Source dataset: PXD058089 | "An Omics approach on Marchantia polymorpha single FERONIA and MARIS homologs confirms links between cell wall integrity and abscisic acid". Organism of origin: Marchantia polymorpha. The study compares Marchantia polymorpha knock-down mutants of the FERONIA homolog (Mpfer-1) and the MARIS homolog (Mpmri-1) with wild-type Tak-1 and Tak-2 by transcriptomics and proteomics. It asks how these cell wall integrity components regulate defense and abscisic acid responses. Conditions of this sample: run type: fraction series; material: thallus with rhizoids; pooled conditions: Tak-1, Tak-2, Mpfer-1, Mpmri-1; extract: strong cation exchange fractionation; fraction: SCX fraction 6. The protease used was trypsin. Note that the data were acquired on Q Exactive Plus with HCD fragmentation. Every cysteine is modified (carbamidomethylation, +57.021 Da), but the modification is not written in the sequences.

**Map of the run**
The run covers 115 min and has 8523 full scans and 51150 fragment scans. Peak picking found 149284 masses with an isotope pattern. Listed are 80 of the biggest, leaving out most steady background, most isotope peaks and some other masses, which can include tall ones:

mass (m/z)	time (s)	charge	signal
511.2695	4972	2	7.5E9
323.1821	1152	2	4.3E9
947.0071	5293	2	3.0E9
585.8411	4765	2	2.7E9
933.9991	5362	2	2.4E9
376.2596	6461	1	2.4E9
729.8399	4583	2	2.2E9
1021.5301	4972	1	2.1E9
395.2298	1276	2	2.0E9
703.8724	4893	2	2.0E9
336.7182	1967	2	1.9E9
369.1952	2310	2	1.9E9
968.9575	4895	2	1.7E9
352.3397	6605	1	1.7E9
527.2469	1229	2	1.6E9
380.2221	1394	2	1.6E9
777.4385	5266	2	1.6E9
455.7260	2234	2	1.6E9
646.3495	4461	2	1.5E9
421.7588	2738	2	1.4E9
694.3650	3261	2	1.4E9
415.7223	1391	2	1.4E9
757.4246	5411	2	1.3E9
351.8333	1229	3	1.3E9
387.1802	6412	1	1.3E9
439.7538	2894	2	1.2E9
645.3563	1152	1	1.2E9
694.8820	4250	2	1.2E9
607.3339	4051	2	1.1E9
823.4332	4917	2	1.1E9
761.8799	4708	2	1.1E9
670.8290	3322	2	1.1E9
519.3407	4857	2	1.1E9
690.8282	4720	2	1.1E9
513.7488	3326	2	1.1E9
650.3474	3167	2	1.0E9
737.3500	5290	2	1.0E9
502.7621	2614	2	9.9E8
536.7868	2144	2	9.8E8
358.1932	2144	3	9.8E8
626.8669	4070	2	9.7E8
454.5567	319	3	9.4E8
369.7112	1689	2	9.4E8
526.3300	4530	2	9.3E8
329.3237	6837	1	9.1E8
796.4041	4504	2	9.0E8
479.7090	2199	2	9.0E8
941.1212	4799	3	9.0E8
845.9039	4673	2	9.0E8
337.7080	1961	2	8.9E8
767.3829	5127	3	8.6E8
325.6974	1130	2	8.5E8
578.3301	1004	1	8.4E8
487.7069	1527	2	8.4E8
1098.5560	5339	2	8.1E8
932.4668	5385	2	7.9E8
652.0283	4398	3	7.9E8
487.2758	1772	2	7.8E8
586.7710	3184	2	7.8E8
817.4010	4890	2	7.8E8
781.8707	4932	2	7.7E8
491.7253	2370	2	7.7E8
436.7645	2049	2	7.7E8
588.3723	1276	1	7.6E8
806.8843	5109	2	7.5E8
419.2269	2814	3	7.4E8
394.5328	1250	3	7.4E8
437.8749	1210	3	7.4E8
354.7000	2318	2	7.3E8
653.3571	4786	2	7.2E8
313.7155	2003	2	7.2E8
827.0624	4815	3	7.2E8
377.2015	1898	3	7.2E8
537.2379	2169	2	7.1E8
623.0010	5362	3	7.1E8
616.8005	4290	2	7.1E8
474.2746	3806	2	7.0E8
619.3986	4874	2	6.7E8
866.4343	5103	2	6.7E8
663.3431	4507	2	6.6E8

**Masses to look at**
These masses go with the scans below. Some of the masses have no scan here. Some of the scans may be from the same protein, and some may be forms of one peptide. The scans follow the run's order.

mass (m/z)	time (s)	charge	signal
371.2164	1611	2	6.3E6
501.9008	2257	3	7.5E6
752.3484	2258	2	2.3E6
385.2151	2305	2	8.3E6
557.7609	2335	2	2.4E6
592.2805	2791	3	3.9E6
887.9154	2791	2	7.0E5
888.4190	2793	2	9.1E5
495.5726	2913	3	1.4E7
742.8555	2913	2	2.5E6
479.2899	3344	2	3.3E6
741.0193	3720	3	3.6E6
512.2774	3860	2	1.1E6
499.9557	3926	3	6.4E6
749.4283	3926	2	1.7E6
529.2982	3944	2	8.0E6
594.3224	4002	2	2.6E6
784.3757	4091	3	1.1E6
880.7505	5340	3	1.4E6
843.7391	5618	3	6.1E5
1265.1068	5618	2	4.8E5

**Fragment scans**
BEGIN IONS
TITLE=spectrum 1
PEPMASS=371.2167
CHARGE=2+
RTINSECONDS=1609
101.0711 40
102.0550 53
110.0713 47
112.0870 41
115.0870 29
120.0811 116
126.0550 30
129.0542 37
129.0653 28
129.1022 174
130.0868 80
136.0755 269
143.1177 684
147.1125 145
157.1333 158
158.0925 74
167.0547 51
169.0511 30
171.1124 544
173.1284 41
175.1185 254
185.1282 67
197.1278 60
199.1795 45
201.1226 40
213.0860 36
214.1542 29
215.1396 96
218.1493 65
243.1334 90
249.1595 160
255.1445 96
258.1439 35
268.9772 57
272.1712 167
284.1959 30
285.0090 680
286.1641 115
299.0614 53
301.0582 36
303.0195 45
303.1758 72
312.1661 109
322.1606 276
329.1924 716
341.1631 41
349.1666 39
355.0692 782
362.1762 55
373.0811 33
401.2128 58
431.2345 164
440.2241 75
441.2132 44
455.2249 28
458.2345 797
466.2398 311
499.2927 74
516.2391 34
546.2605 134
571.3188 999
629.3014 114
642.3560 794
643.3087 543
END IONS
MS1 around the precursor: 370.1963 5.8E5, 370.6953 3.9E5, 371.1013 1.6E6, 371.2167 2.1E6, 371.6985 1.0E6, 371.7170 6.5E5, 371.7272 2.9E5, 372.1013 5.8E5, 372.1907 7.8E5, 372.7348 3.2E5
Putative peptide: VAIEGPR
Estimated probability: 99%
Not ruled out: none in contention
Peak labels:
175.1185	y1
272.1712	y2
329.1924	y3
458.2345	y4
571.3188	y5
286.1641	y5(2+)
642.3560	y6
171.1124	b2
284.1959	b3
158.0925	y1-NH3
255.1445	y2-NH3
312.1661	y3-NH3
440.2241	y4-H2O
441.2132	y4-NH3
143.1177	a2
157.1333	internal AI-CO
185.1282	internal AI
215.1396	internal IE-CO
243.1334	internal IE
102.0550	imm E
112.0870	imm R-NH3

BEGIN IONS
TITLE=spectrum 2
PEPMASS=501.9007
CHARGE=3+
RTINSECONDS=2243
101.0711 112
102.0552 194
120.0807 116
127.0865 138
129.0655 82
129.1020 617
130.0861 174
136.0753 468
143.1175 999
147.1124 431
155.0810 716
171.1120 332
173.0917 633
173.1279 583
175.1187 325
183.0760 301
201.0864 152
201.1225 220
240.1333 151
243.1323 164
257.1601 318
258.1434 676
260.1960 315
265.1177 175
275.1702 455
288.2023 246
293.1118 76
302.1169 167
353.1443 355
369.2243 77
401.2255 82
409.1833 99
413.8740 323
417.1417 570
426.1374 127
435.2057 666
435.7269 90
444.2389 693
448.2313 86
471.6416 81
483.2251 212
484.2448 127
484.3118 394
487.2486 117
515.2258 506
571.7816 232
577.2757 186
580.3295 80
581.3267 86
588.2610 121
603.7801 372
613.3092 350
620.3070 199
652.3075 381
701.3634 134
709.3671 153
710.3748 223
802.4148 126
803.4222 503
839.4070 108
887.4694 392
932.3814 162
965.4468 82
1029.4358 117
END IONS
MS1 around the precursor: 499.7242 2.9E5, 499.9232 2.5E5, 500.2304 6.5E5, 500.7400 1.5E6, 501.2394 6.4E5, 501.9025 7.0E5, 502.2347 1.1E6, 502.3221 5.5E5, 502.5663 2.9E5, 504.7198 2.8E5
Putative peptide: EAPGM(ox)DPFRPDQK
Estimated probability: 99%
Not ruled out: none in contention
Peak labels:
147.1124	y1
275.1702	y2
487.2486	y4
887.4694	y7
444.2389	y7(2+)
603.7801	y10(2+)
652.3075	y11(2+)
435.2057	y11(3+)
201.0864	b2
129.1020	y1-H2O
130.0861	y1-NH3
257.1601	y2-H2O
258.1434	y2-NH3
435.7269	y7-NH3(2+)
571.7816	y10-CH4SO(2+)
620.3070	y11-CH4SO(2+)
183.0760	b2-H2O
102.0552	a1
173.0917	a2
302.1169	internal PGM(ox)
401.2255	internal PFR
417.1417	internal PGM(ox)D
613.3092	internal PFRPD
101.0711	imm Q
120.0807	imm F

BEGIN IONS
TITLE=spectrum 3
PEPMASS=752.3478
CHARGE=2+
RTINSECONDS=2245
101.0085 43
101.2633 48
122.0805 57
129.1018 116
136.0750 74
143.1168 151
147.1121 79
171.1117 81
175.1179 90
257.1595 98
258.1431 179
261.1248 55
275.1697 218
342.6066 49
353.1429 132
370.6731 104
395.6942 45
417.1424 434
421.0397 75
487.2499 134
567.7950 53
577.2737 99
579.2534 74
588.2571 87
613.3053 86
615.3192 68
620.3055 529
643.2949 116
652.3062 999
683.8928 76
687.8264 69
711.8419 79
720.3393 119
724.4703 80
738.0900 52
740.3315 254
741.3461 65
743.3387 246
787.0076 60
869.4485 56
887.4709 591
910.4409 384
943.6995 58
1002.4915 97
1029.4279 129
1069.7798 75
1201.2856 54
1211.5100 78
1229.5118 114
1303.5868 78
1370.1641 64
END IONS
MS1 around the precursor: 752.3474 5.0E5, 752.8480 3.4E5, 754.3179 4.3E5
Same neutral mass as scan 2, in a different charge state and at about the same time. Recurring here: that scan's y1, y2, y4, y7 and y11(2+).
Putative peptide: EAPGM(ox)DPFRPDQK
Estimated probability: 98%
Not ruled out: none in contention
Peak labels:
147.1121	y1
275.1697	y2
487.2499	y4
887.4709	y7
1002.4915	y8
1303.5868	y11
652.3062	y11(2+)
687.8264	y12(2+)
1229.5118	b11
129.1018	y1-H2O
257.1595	y2-H2O
258.1431	y2-NH3
869.4485	y7-H2O
620.3055	y11-CH4SO(2+)
643.2949	y11-H2O(2+)
1211.5100	b11-H2O
743.3387	p-H2O(2+)
417.1424	internal PGM(ox)D
613.3053	internal PFRPD

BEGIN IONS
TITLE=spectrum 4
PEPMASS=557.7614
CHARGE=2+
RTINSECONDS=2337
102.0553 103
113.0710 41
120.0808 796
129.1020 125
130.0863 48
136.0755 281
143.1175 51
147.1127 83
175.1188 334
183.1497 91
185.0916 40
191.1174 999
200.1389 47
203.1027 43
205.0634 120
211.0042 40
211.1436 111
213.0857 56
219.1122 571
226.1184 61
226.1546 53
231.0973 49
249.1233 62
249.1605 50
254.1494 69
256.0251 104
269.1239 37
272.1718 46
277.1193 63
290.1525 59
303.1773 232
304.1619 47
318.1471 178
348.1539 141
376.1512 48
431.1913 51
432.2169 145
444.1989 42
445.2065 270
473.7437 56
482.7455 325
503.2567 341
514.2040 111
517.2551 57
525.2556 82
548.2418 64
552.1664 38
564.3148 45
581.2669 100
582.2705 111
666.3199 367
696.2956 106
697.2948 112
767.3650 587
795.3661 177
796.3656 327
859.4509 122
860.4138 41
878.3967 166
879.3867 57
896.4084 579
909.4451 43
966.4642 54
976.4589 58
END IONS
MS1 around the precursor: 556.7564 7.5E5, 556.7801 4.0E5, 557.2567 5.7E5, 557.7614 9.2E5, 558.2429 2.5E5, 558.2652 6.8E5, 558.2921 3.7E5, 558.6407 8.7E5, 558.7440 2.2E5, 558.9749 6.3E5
Putative peptide: AFETYAEQR
Estimated probability: 99%
Not ruled out: none in contention
Peak labels:
175.1188	y1
303.1773	y2
432.2169	y3
503.2567	y4
666.3199	y5
767.3650	y6
896.4084	y7
219.1122	b2
348.1539	b3
878.3967	y7-H2O
879.3867	y7-NH3
431.1913	b4-H2O
191.1174	a2
203.1027	internal ET-CO
213.0857	internal ET-H2O
231.0973	internal ET
249.1233	internal FE-CO
277.1193	internal FE
102.0553	imm E
120.0808	imm F
136.0755	imm Y
Probable second peptide in the scan: M(ox)GIVDNYER, 2+, precursor 556.76. Ions: b2 205.0634, y2 304.1619, b3 318.1471, y4 581.2669, y5 696.2956, y6 795.3661

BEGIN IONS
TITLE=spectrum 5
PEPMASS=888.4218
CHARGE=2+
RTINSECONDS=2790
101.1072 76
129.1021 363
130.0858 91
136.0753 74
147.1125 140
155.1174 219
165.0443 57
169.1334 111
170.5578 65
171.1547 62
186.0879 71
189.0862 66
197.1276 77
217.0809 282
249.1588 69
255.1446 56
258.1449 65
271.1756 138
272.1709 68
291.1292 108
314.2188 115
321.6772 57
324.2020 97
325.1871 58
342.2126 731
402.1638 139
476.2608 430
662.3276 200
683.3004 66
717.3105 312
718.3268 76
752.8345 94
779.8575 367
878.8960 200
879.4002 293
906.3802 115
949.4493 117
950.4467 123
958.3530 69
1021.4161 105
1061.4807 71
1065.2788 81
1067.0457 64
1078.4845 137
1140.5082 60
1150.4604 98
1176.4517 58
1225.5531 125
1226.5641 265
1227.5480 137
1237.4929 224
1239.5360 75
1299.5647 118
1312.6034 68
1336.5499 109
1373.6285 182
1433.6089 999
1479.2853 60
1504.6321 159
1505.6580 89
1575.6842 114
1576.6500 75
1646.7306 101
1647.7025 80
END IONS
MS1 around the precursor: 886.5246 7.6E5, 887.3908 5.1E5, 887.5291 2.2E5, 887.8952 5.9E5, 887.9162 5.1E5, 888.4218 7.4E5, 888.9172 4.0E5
Putative peptide: KAAAPVSEDEDADGFPR with an M+1 precursor
Estimated probability: 99%
Not ruled out: none in contention
Peak labels:
272.1709	y2
476.2608	y4
662.3276	y6
1021.4161	y9
1150.4604	y10
1237.4929	y11
1336.5499	y12
1433.6089	y13
717.3105	y13(2+)
752.8345	y14(2+)
1575.6842	y15
1646.7306	y16
271.1756	b3
342.2126	b4
1299.5647	b13
255.1446	y2-NH3
324.2020	b4-H2O
325.1871	b4-NH3
101.1072	a1
314.2188	a4
879.4002	p-NH3(2+)
169.1334	internal PV-CO
189.0862	internal SE-CO
197.1276	internal PV
217.0809	internal SE

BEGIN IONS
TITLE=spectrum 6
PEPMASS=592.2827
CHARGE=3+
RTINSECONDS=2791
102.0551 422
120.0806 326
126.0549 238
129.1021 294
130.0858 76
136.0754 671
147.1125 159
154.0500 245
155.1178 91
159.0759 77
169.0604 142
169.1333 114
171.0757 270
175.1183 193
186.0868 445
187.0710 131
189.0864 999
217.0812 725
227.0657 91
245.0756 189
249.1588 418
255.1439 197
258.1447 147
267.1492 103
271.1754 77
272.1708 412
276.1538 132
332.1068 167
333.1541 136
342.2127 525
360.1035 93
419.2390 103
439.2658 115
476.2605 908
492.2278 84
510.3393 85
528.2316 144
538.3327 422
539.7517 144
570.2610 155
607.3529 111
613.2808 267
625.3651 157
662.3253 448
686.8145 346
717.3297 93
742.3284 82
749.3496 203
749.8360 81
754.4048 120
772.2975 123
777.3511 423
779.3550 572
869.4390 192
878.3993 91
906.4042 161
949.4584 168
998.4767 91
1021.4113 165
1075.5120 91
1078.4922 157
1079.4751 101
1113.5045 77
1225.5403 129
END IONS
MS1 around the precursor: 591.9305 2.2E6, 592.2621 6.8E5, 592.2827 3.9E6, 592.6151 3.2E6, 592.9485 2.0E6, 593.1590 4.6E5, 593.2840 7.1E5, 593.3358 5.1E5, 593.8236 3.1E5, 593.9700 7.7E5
Putative peptide: KAAAPVSEDEDADGFPR
Estimated probability: 99%
Not ruled out: none in contention
Peak labels:
175.1183	y1
272.1708	y2
419.2390	y3
476.2605	y4
662.3253	y6
777.3511	y7
1021.4113	y9
271.1754	b3
342.2127	b4
439.2658	b5
538.3327	b6
625.3651	b7
754.4048	b8
869.4390	b9
998.4767	b10
1113.5045	b11
255.1439	y2-NH3
607.3529	b7-H2O
510.3393	a6
332.1068	internal SED
360.1035	internal DED
528.2316	internal PVSED
102.0551	imm E
120.0806	imm F

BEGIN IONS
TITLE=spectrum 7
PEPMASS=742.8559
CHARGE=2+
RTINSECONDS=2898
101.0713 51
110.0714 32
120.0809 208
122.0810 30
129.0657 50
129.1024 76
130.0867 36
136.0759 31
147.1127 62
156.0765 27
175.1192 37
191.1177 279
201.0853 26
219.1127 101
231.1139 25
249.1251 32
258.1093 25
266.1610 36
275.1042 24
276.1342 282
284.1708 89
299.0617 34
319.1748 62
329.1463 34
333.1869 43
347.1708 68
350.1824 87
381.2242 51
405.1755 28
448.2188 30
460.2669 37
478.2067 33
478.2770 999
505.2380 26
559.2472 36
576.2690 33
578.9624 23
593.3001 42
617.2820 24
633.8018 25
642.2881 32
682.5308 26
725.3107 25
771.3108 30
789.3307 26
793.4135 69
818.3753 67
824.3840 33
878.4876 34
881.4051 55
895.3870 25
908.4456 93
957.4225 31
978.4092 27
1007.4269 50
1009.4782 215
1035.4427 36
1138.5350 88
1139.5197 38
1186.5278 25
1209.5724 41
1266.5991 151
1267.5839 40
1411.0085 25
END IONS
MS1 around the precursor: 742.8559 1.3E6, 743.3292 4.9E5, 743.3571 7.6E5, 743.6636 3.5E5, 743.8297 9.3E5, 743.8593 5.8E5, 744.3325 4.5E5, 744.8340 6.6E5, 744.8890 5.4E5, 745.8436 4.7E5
Putative peptide: AFGAETDSLDPPHK
Estimated probability: 99%
Not ruled out: none in contention
Peak labels:
147.1127	y1
284.1708	y2
381.2242	y3
478.2770	y4
593.3001	y5
793.4135	y7
908.4456	y8
1138.5350	y10
1209.5724	y11
1266.5991	y12
633.8018	y12(2+)
219.1127	b2
276.1342	b3
347.1708	b4
1007.4269	b10
129.1024	y1-H2O
130.0867	y1-NH3
266.1610	y2-H2O
460.2669	y4-H2O
559.2472	b6-H2O
191.1177	a2
319.1748	a4
101.0713	internal GA-CO
129.0657	internal GA
201.0853	internal AE
258.1093	internal GAE
405.1755	internal FGAE
110.0714	imm H
120.0809	imm F

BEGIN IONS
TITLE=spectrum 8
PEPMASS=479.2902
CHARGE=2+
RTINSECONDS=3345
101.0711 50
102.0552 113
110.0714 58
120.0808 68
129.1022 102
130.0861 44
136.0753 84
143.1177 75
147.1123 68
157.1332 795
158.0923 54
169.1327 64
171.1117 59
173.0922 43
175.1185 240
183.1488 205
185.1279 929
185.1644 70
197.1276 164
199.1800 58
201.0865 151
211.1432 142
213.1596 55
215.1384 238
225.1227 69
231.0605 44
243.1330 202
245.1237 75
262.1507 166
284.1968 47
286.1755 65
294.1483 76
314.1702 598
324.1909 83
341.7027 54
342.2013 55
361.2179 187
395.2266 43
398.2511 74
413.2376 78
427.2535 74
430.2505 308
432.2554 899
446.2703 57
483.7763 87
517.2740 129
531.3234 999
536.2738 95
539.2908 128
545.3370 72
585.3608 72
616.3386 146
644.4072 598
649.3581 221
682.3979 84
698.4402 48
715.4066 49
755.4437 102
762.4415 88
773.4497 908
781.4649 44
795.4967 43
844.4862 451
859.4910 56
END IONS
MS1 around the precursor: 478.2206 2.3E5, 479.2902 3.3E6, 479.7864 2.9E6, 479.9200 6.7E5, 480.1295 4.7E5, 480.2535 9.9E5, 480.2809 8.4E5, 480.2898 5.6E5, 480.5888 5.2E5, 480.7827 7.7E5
Putative peptide: LAELVAVSR
Estimated probability: 99%
Not ruled out: none in contention
Peak labels:
175.1185	y1
262.1507	y2
361.2179	y3
432.2554	y4
531.3234	y5
644.4072	y6
773.4497	y7
844.4862	y8
185.1279	b2
314.1702	b3
427.2535	b4
158.0923	y1-NH3
245.1237	y2-NH3
755.4437	y7-H2O
157.1332	a2
286.1755	a3
143.1177	internal VA-CO
171.1117	internal VA
173.0922	internal AE-CO
185.1644	internal LV-CO
201.0865	internal AE
213.1596	internal LV
284.1968	internal LVA
413.2376	internal AELV
102.0552	imm E
Probable second peptide in the scan: ELVVGGLDR, 2+, precursor 479.27. Ions: b2 243.1330, b3 342.2013, y5 517.2740, y6 616.3386, y7 715.4066

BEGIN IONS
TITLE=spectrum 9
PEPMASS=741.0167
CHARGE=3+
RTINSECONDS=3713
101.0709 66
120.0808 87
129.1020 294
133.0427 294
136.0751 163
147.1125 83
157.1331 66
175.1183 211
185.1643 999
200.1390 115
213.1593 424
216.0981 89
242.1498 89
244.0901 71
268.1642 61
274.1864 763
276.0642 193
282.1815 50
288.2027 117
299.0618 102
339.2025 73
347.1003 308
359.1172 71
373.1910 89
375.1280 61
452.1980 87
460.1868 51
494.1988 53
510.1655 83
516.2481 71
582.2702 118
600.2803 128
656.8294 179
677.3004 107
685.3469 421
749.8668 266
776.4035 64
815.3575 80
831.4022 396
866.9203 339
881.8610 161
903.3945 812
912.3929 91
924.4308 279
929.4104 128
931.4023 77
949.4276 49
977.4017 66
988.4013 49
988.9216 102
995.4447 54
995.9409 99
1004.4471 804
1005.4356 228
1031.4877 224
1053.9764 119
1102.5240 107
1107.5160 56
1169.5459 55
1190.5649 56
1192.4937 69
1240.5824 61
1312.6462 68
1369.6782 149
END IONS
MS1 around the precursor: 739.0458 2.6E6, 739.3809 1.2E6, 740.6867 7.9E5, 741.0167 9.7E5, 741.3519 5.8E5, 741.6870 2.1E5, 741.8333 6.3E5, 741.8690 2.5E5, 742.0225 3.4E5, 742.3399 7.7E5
Putative peptide: IVCDAYEGPLAKPEACGDVR with an M+1 precursor
Estimated probability: 99%
Not ruled out: none in contention
Peak labels:
175.1183	y1
274.1864	y2
677.3004	y6
903.3945	y8
452.1980	y8(2+)
1031.4877	y9
516.2481	y9(2+)
1102.5240	y10
1312.6462	y12
656.8294	y12(2+)
1369.6782	y13
685.3469	y13(2+)
749.8668	y14(2+)
831.4022	y15(2+)
866.9203	y16(2+)
924.4308	y17(2+)
1004.4471	y18(2+)
1053.9764	y19(2+)
213.1593	b2
373.1910	b3
1005.4356	b9
995.4447	y18-H2O(2+)
995.9409	y18-NH3(2+)
185.1643	a2
200.1390	internal AK
268.1642	internal GPL
276.0642	internal CD
282.1815	internal PLA
339.2025	internal GPLA
347.1003	internal CDA
510.1655	internal CDAY
133.0427	imm C(cam)
136.0751	imm Y

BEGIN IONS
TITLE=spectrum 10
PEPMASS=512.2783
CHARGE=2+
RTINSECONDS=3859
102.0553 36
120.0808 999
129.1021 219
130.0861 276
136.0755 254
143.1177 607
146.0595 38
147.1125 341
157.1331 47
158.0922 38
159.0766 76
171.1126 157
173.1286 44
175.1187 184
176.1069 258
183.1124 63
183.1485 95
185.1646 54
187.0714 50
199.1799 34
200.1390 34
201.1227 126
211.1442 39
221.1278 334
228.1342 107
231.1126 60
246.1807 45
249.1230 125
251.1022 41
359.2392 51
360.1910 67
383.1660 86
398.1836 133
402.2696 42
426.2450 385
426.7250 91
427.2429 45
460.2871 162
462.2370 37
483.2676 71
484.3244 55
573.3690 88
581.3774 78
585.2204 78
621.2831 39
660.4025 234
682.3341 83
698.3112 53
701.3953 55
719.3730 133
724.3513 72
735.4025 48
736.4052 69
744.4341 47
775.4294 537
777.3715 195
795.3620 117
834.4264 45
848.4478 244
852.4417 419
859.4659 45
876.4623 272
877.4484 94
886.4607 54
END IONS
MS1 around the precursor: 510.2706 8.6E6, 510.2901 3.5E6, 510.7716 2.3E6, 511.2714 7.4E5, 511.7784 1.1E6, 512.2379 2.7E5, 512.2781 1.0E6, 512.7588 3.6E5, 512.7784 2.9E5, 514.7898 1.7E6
Putative peptide: FTDSLTALR
Estimated probability: 99%
Not ruled out: none in contention
Peak labels:
175.1187	y1
359.2392	y3
460.2871	y4
573.3690	y5
660.4025	y6
775.4294	y7
249.1230	b2
158.0922	y1-NH3
231.1126	b2-H2O
221.1278	a2
120.0808	imm F

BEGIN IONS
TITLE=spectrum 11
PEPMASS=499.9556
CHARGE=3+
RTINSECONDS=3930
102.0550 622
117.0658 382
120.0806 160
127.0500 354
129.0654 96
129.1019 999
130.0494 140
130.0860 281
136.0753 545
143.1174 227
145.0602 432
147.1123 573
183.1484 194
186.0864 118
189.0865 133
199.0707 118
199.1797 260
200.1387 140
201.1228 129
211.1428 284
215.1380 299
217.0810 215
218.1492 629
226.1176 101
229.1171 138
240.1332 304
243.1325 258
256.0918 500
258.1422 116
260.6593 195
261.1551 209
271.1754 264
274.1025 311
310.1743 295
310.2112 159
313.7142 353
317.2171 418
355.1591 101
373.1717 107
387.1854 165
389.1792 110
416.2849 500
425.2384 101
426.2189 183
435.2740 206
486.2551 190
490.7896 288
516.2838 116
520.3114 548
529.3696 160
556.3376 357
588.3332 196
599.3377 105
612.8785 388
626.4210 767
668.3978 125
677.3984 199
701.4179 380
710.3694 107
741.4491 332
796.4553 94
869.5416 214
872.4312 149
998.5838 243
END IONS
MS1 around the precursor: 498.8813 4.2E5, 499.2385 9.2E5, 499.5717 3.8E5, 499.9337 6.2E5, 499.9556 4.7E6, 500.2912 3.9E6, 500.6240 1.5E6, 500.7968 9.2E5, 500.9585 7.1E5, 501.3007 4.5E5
Putative peptide: GSELIEKDPLVVAK
Estimated probability: 99%
Not ruled out: none in contention
Peak labels:
147.1123	y1
218.1492	y2
317.2171	y3
416.2849	y4
529.3696	y5
626.4210	y6
313.7142	y6(2+)
741.4491	y7
869.5416	y8
435.2740	y8(2+)
998.5838	y9
556.3376	y10(2+)
612.8785	y11(2+)
677.3984	y12(2+)
145.0602	b2
274.1025	b3
387.1854	b4
872.4312	b8
129.1019	y1-H2O
130.0860	y1-NH3
200.1387	y2-H2O
201.1228	y2-NH3
490.7896	y9-H2O(2+)
668.3978	y12-H2O(2+)
127.0500	b2-H2O
256.0918	b3-H2O
117.0658	a2
183.1484	internal PL-CO
189.0865	internal SE-CO
199.0707	internal SE-H2O
211.1428	internal PL
215.1380	internal EL-CO
217.0810	internal SE
240.1332	internal EK-H2O
243.1325	internal EL
258.1422	internal EK
310.2112	internal PLV
355.1591	internal EKD-H2O
373.1717	internal EKD
425.2384	internal DPLV
486.2551	internal IEKD
102.0550	imm E

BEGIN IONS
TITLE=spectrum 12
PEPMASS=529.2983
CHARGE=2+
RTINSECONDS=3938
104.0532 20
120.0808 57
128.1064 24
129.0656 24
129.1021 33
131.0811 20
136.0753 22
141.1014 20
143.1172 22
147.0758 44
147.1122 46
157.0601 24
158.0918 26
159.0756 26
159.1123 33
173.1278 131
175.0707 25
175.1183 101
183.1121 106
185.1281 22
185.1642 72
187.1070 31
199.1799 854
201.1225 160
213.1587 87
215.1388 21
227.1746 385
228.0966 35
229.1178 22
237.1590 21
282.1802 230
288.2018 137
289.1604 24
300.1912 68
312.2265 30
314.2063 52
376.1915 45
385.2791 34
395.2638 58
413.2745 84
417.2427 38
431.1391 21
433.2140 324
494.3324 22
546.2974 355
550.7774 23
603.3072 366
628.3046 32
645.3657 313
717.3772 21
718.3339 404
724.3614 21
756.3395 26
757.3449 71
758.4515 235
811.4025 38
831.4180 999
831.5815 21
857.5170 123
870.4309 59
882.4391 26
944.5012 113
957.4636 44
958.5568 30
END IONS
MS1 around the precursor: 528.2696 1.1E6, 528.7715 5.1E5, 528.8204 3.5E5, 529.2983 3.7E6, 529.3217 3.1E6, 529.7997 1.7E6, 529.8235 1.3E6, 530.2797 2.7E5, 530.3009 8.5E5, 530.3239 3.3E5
Putative peptide: IIIDGEEIR
Estimated probability: 99%
Not ruled out: none in contention
Peak labels:
175.1183	y1
288.2018	y2
417.2427	y3
603.3072	y5
718.3339	y6
831.4180	y7
944.5012	y8
227.1746	b2
158.0918	y1-NH3
199.1799	a2
201.1225	internal ID-CO
229.1178	internal ID
431.1391	internal DGEE

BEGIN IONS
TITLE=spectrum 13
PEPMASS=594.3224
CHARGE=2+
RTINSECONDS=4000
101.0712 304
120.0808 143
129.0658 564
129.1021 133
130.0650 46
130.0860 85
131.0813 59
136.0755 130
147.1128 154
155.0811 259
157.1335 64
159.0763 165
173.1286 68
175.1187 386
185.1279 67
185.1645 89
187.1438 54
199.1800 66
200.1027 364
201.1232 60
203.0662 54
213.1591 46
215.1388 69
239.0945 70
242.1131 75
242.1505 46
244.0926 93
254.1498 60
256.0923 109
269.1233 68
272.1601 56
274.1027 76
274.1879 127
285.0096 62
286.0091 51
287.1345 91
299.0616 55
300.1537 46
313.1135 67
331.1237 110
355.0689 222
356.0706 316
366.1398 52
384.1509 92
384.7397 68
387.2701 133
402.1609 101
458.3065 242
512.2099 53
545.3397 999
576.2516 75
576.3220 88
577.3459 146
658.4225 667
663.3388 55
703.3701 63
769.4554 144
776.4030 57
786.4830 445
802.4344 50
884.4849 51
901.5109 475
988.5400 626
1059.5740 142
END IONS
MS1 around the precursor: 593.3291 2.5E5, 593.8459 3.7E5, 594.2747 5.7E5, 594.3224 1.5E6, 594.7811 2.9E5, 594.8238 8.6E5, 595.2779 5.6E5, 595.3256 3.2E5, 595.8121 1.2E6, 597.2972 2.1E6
Putative peptide: GAASDQLSALVR
Estimated probability: 99%
Not ruled out: none in contention
Peak labels:
175.1187	y1
274.1879	y2
387.2701	y3
458.3065	y4
545.3397	y5
658.4225	y6
786.4830	y7
901.5109	y8
988.5400	y9
1059.5740	y10
129.0658	b2
200.1027	b3
287.1345	b4
402.1609	b5
769.4554	y7-NH3
384.7397	y7-H2O(2+)
884.4849	y8-NH3
269.1233	b4-H2O
384.1509	b5-H2O
512.2099	b6-H2O
101.0712	a2
131.0813	internal AS-CO
157.1335	internal AL-CO
159.0763	internal AS
173.1286	internal LS-CO
185.1279	internal AL
185.1645	internal LV-CO
201.1232	internal LS
203.0662	internal SD
213.1591	internal LV
242.1505	internal QL
244.0926	internal DQ
254.1498	internal LSA-H2O
256.0923	internal ASD-H2O
272.1601	internal LSA
274.1027	internal ASD
313.1135	internal SDQ-H2O
331.1237	internal SDQ

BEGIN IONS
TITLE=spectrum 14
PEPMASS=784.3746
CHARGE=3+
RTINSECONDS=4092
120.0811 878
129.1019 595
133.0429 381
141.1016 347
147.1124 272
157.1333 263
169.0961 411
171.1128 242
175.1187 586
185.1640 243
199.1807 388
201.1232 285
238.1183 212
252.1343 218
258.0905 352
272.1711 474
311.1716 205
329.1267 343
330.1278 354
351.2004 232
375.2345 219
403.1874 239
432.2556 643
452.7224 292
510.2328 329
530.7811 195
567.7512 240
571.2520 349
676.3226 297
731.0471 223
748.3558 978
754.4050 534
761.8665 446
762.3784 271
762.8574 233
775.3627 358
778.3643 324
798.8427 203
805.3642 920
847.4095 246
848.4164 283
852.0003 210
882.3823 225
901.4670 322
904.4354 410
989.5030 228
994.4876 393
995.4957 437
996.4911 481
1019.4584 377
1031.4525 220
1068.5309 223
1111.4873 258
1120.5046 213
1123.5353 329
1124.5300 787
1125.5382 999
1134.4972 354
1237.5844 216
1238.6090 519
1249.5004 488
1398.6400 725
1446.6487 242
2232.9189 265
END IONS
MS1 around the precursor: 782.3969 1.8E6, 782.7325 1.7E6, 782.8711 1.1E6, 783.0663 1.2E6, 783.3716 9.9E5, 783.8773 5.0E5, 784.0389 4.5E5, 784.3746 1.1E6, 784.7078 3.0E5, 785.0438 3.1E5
Putative peptide: none found

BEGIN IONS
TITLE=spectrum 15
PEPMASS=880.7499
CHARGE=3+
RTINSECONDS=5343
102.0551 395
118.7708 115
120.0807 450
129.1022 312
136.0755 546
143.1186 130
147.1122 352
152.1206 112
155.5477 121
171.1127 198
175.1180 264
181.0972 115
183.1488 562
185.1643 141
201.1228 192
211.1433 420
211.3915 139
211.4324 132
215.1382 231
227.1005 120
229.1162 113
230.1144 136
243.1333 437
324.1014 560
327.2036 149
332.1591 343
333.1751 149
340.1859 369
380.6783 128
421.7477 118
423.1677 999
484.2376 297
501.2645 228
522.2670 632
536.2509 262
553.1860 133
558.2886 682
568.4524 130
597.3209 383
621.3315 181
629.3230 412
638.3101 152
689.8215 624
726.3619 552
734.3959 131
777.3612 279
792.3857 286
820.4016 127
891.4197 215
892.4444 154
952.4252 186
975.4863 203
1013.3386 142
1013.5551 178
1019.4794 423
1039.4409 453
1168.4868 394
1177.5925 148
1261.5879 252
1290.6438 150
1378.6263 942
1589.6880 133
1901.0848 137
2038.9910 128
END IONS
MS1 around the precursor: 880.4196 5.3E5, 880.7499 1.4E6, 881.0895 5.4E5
Putative peptide: YCVIPSGLELEPIESCYAGPAGEK with an M+1 precursor
Estimated probability: 99%
Not ruled out: none in contention
Peak labels:
147.1122	y1
333.1751	y3
501.2645	y5
558.2886	y6
629.3230	y7
792.3857	y8
952.4252	y9
1039.4409	y10
1168.4868	y11
1378.6263	y13
689.8215	y13(2+)
324.1014	b2
423.1677	b3
536.2509	b4
777.3612	b7
1019.4794	b9
129.1022	y1-H2O
484.2376	y5-NH3
143.1186	internal GL-CO
171.1127	internal GL
183.1488	internal IP-CO
211.1433	internal IP
215.1382	internal LE-CO
227.1005	internal EP
243.1333	internal LE
340.1859	internal LEP
597.3209	internal PSGLEL
102.0551	imm E
136.0755	imm Y

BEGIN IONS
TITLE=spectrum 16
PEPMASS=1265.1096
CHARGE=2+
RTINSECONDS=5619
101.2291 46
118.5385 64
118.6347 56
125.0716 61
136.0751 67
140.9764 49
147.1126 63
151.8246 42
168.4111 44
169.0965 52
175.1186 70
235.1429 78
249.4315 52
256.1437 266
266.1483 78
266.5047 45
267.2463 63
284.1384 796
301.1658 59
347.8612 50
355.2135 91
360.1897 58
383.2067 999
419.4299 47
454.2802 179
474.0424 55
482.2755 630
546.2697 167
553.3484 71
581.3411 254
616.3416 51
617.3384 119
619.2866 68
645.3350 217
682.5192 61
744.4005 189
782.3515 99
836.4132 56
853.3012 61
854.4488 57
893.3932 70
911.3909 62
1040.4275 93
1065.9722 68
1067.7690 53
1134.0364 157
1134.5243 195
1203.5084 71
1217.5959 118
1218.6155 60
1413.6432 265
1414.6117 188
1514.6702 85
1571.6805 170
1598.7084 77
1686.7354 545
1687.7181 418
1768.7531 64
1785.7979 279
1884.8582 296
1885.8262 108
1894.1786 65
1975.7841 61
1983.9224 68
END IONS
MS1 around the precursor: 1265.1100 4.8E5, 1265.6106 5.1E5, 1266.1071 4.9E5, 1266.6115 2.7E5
Putative peptide: YVPWVVVN(deam)GTPLYEEYEDVEK
Estimated probability: 99%
Not ruled out: none in contention
Peak labels:
147.1126	y1
619.2866	y5
782.3515	y6
911.3909	y7
1040.4275	y8
1203.5084	y9
1413.6432	y11
1514.6702	y12
1571.6805	y13
1686.7354	y14
1785.7979	y15
893.3932	y15(2+)
1884.8582	y16
1983.9224	y17
1134.0364	y19(2+)
360.1897	b3
546.2697	b4
645.3350	b5
744.4005	b6
1768.7531	y15-NH3
235.1429	a2
617.3384	a5
383.2067	internal VPW
482.2755	internal VPWV
581.3411	internal PWVVV
136.0751	imm Y

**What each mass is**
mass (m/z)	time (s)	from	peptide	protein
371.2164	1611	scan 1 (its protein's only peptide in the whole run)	VAIEGPR	PGR5-like protein 1A, chloroplastic (A0AAF6BGR2) (rests on one peptide)
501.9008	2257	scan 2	EAPGM(ox)DPFRPDQK	Zeta-carotene desaturase (A0AAF6BI68)
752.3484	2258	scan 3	EAPGM(ox)DPFRPDQK	Zeta-carotene desaturase (A0AAF6BI68)
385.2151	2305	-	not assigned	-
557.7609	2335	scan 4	AFETYAEQR	DUF7733 domain-containing protein (A0AAF6BQ10)
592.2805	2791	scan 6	KAAAPVSEDEDADGFPR	PORR domain-containing protein (A0A176WHH0)
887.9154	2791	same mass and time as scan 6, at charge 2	KAAAPVSEDEDADGFPR	PORR domain-containing protein (A0A176WHH0)
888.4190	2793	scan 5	KAAAPVSEDEDADGFPR with an M+1 precursor	PORR domain-containing protein (A0A176WHH0)
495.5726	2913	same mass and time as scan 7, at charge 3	AFGAETDSLDPPHK	Gamma-interferon-inducible lysosomal thiol reductase (A0A176VQE1)
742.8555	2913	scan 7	AFGAETDSLDPPHK	Gamma-interferon-inducible lysosomal thiol reductase (A0A176VQE1)
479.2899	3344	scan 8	LAELVAVSR	PORR domain-containing protein (A0A176WHH0)
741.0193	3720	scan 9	IVCDAYEGPLAKPEACGDVR with an M+1 precursor	Gamma-interferon-inducible lysosomal thiol reductase (A0A176VQE1)
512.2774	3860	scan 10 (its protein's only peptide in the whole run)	FTDSLTALR	tRNA 4-demethylwyosine synthase (AdoMet-dependent) (A0A176WGU0) (rests on one peptide)
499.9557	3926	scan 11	GSELIEKDPLVVAK	PORR domain-containing protein (A0A176WHH0)
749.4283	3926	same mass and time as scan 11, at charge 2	GSELIEKDPLVVAK	PORR domain-containing protein (A0A176WHH0)
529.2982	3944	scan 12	IIIDGEEIR	PORR domain-containing protein (A0A176WHH0)
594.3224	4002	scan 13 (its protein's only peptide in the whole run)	GAASDQLSALVR	MED18 (rests on one peptide)
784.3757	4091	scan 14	not assigned	-
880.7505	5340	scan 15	YCVIPSGLELEPIESCYAGPAGEK with an M+1 precursor	Gamma-interferon-inducible lysosomal thiol reductase (A0A176VQE1)
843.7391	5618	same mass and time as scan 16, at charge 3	YVPWVVVN(deam)GTPLYEEYEDVEK	Gamma-interferon-inducible lysosomal thiol reductase (A0A176VQE1)
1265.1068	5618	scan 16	YVPWVVVN(deam)GTPLYEEYEDVEK	Gamma-interferon-inducible lysosomal thiol reductase (A0A176VQE1)

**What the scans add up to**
- Scans 5, 6, 8, 11 and 12: 4 peptides of PORR domain-containing protein (AXG93_3242s1520, A0A176WHH0). These scans cover residues 252-268, 272-280, 398-411 and 414-422 of its 578 residues.
- Scans 7, 9, 15 and 16: 4 peptides of Gamma-interferon-inducible lysosomal thiol reductase (AXG93_4139s1100, A0A176VQE1). These scans cover residues 135-158 and 162-216 of its 247 residues.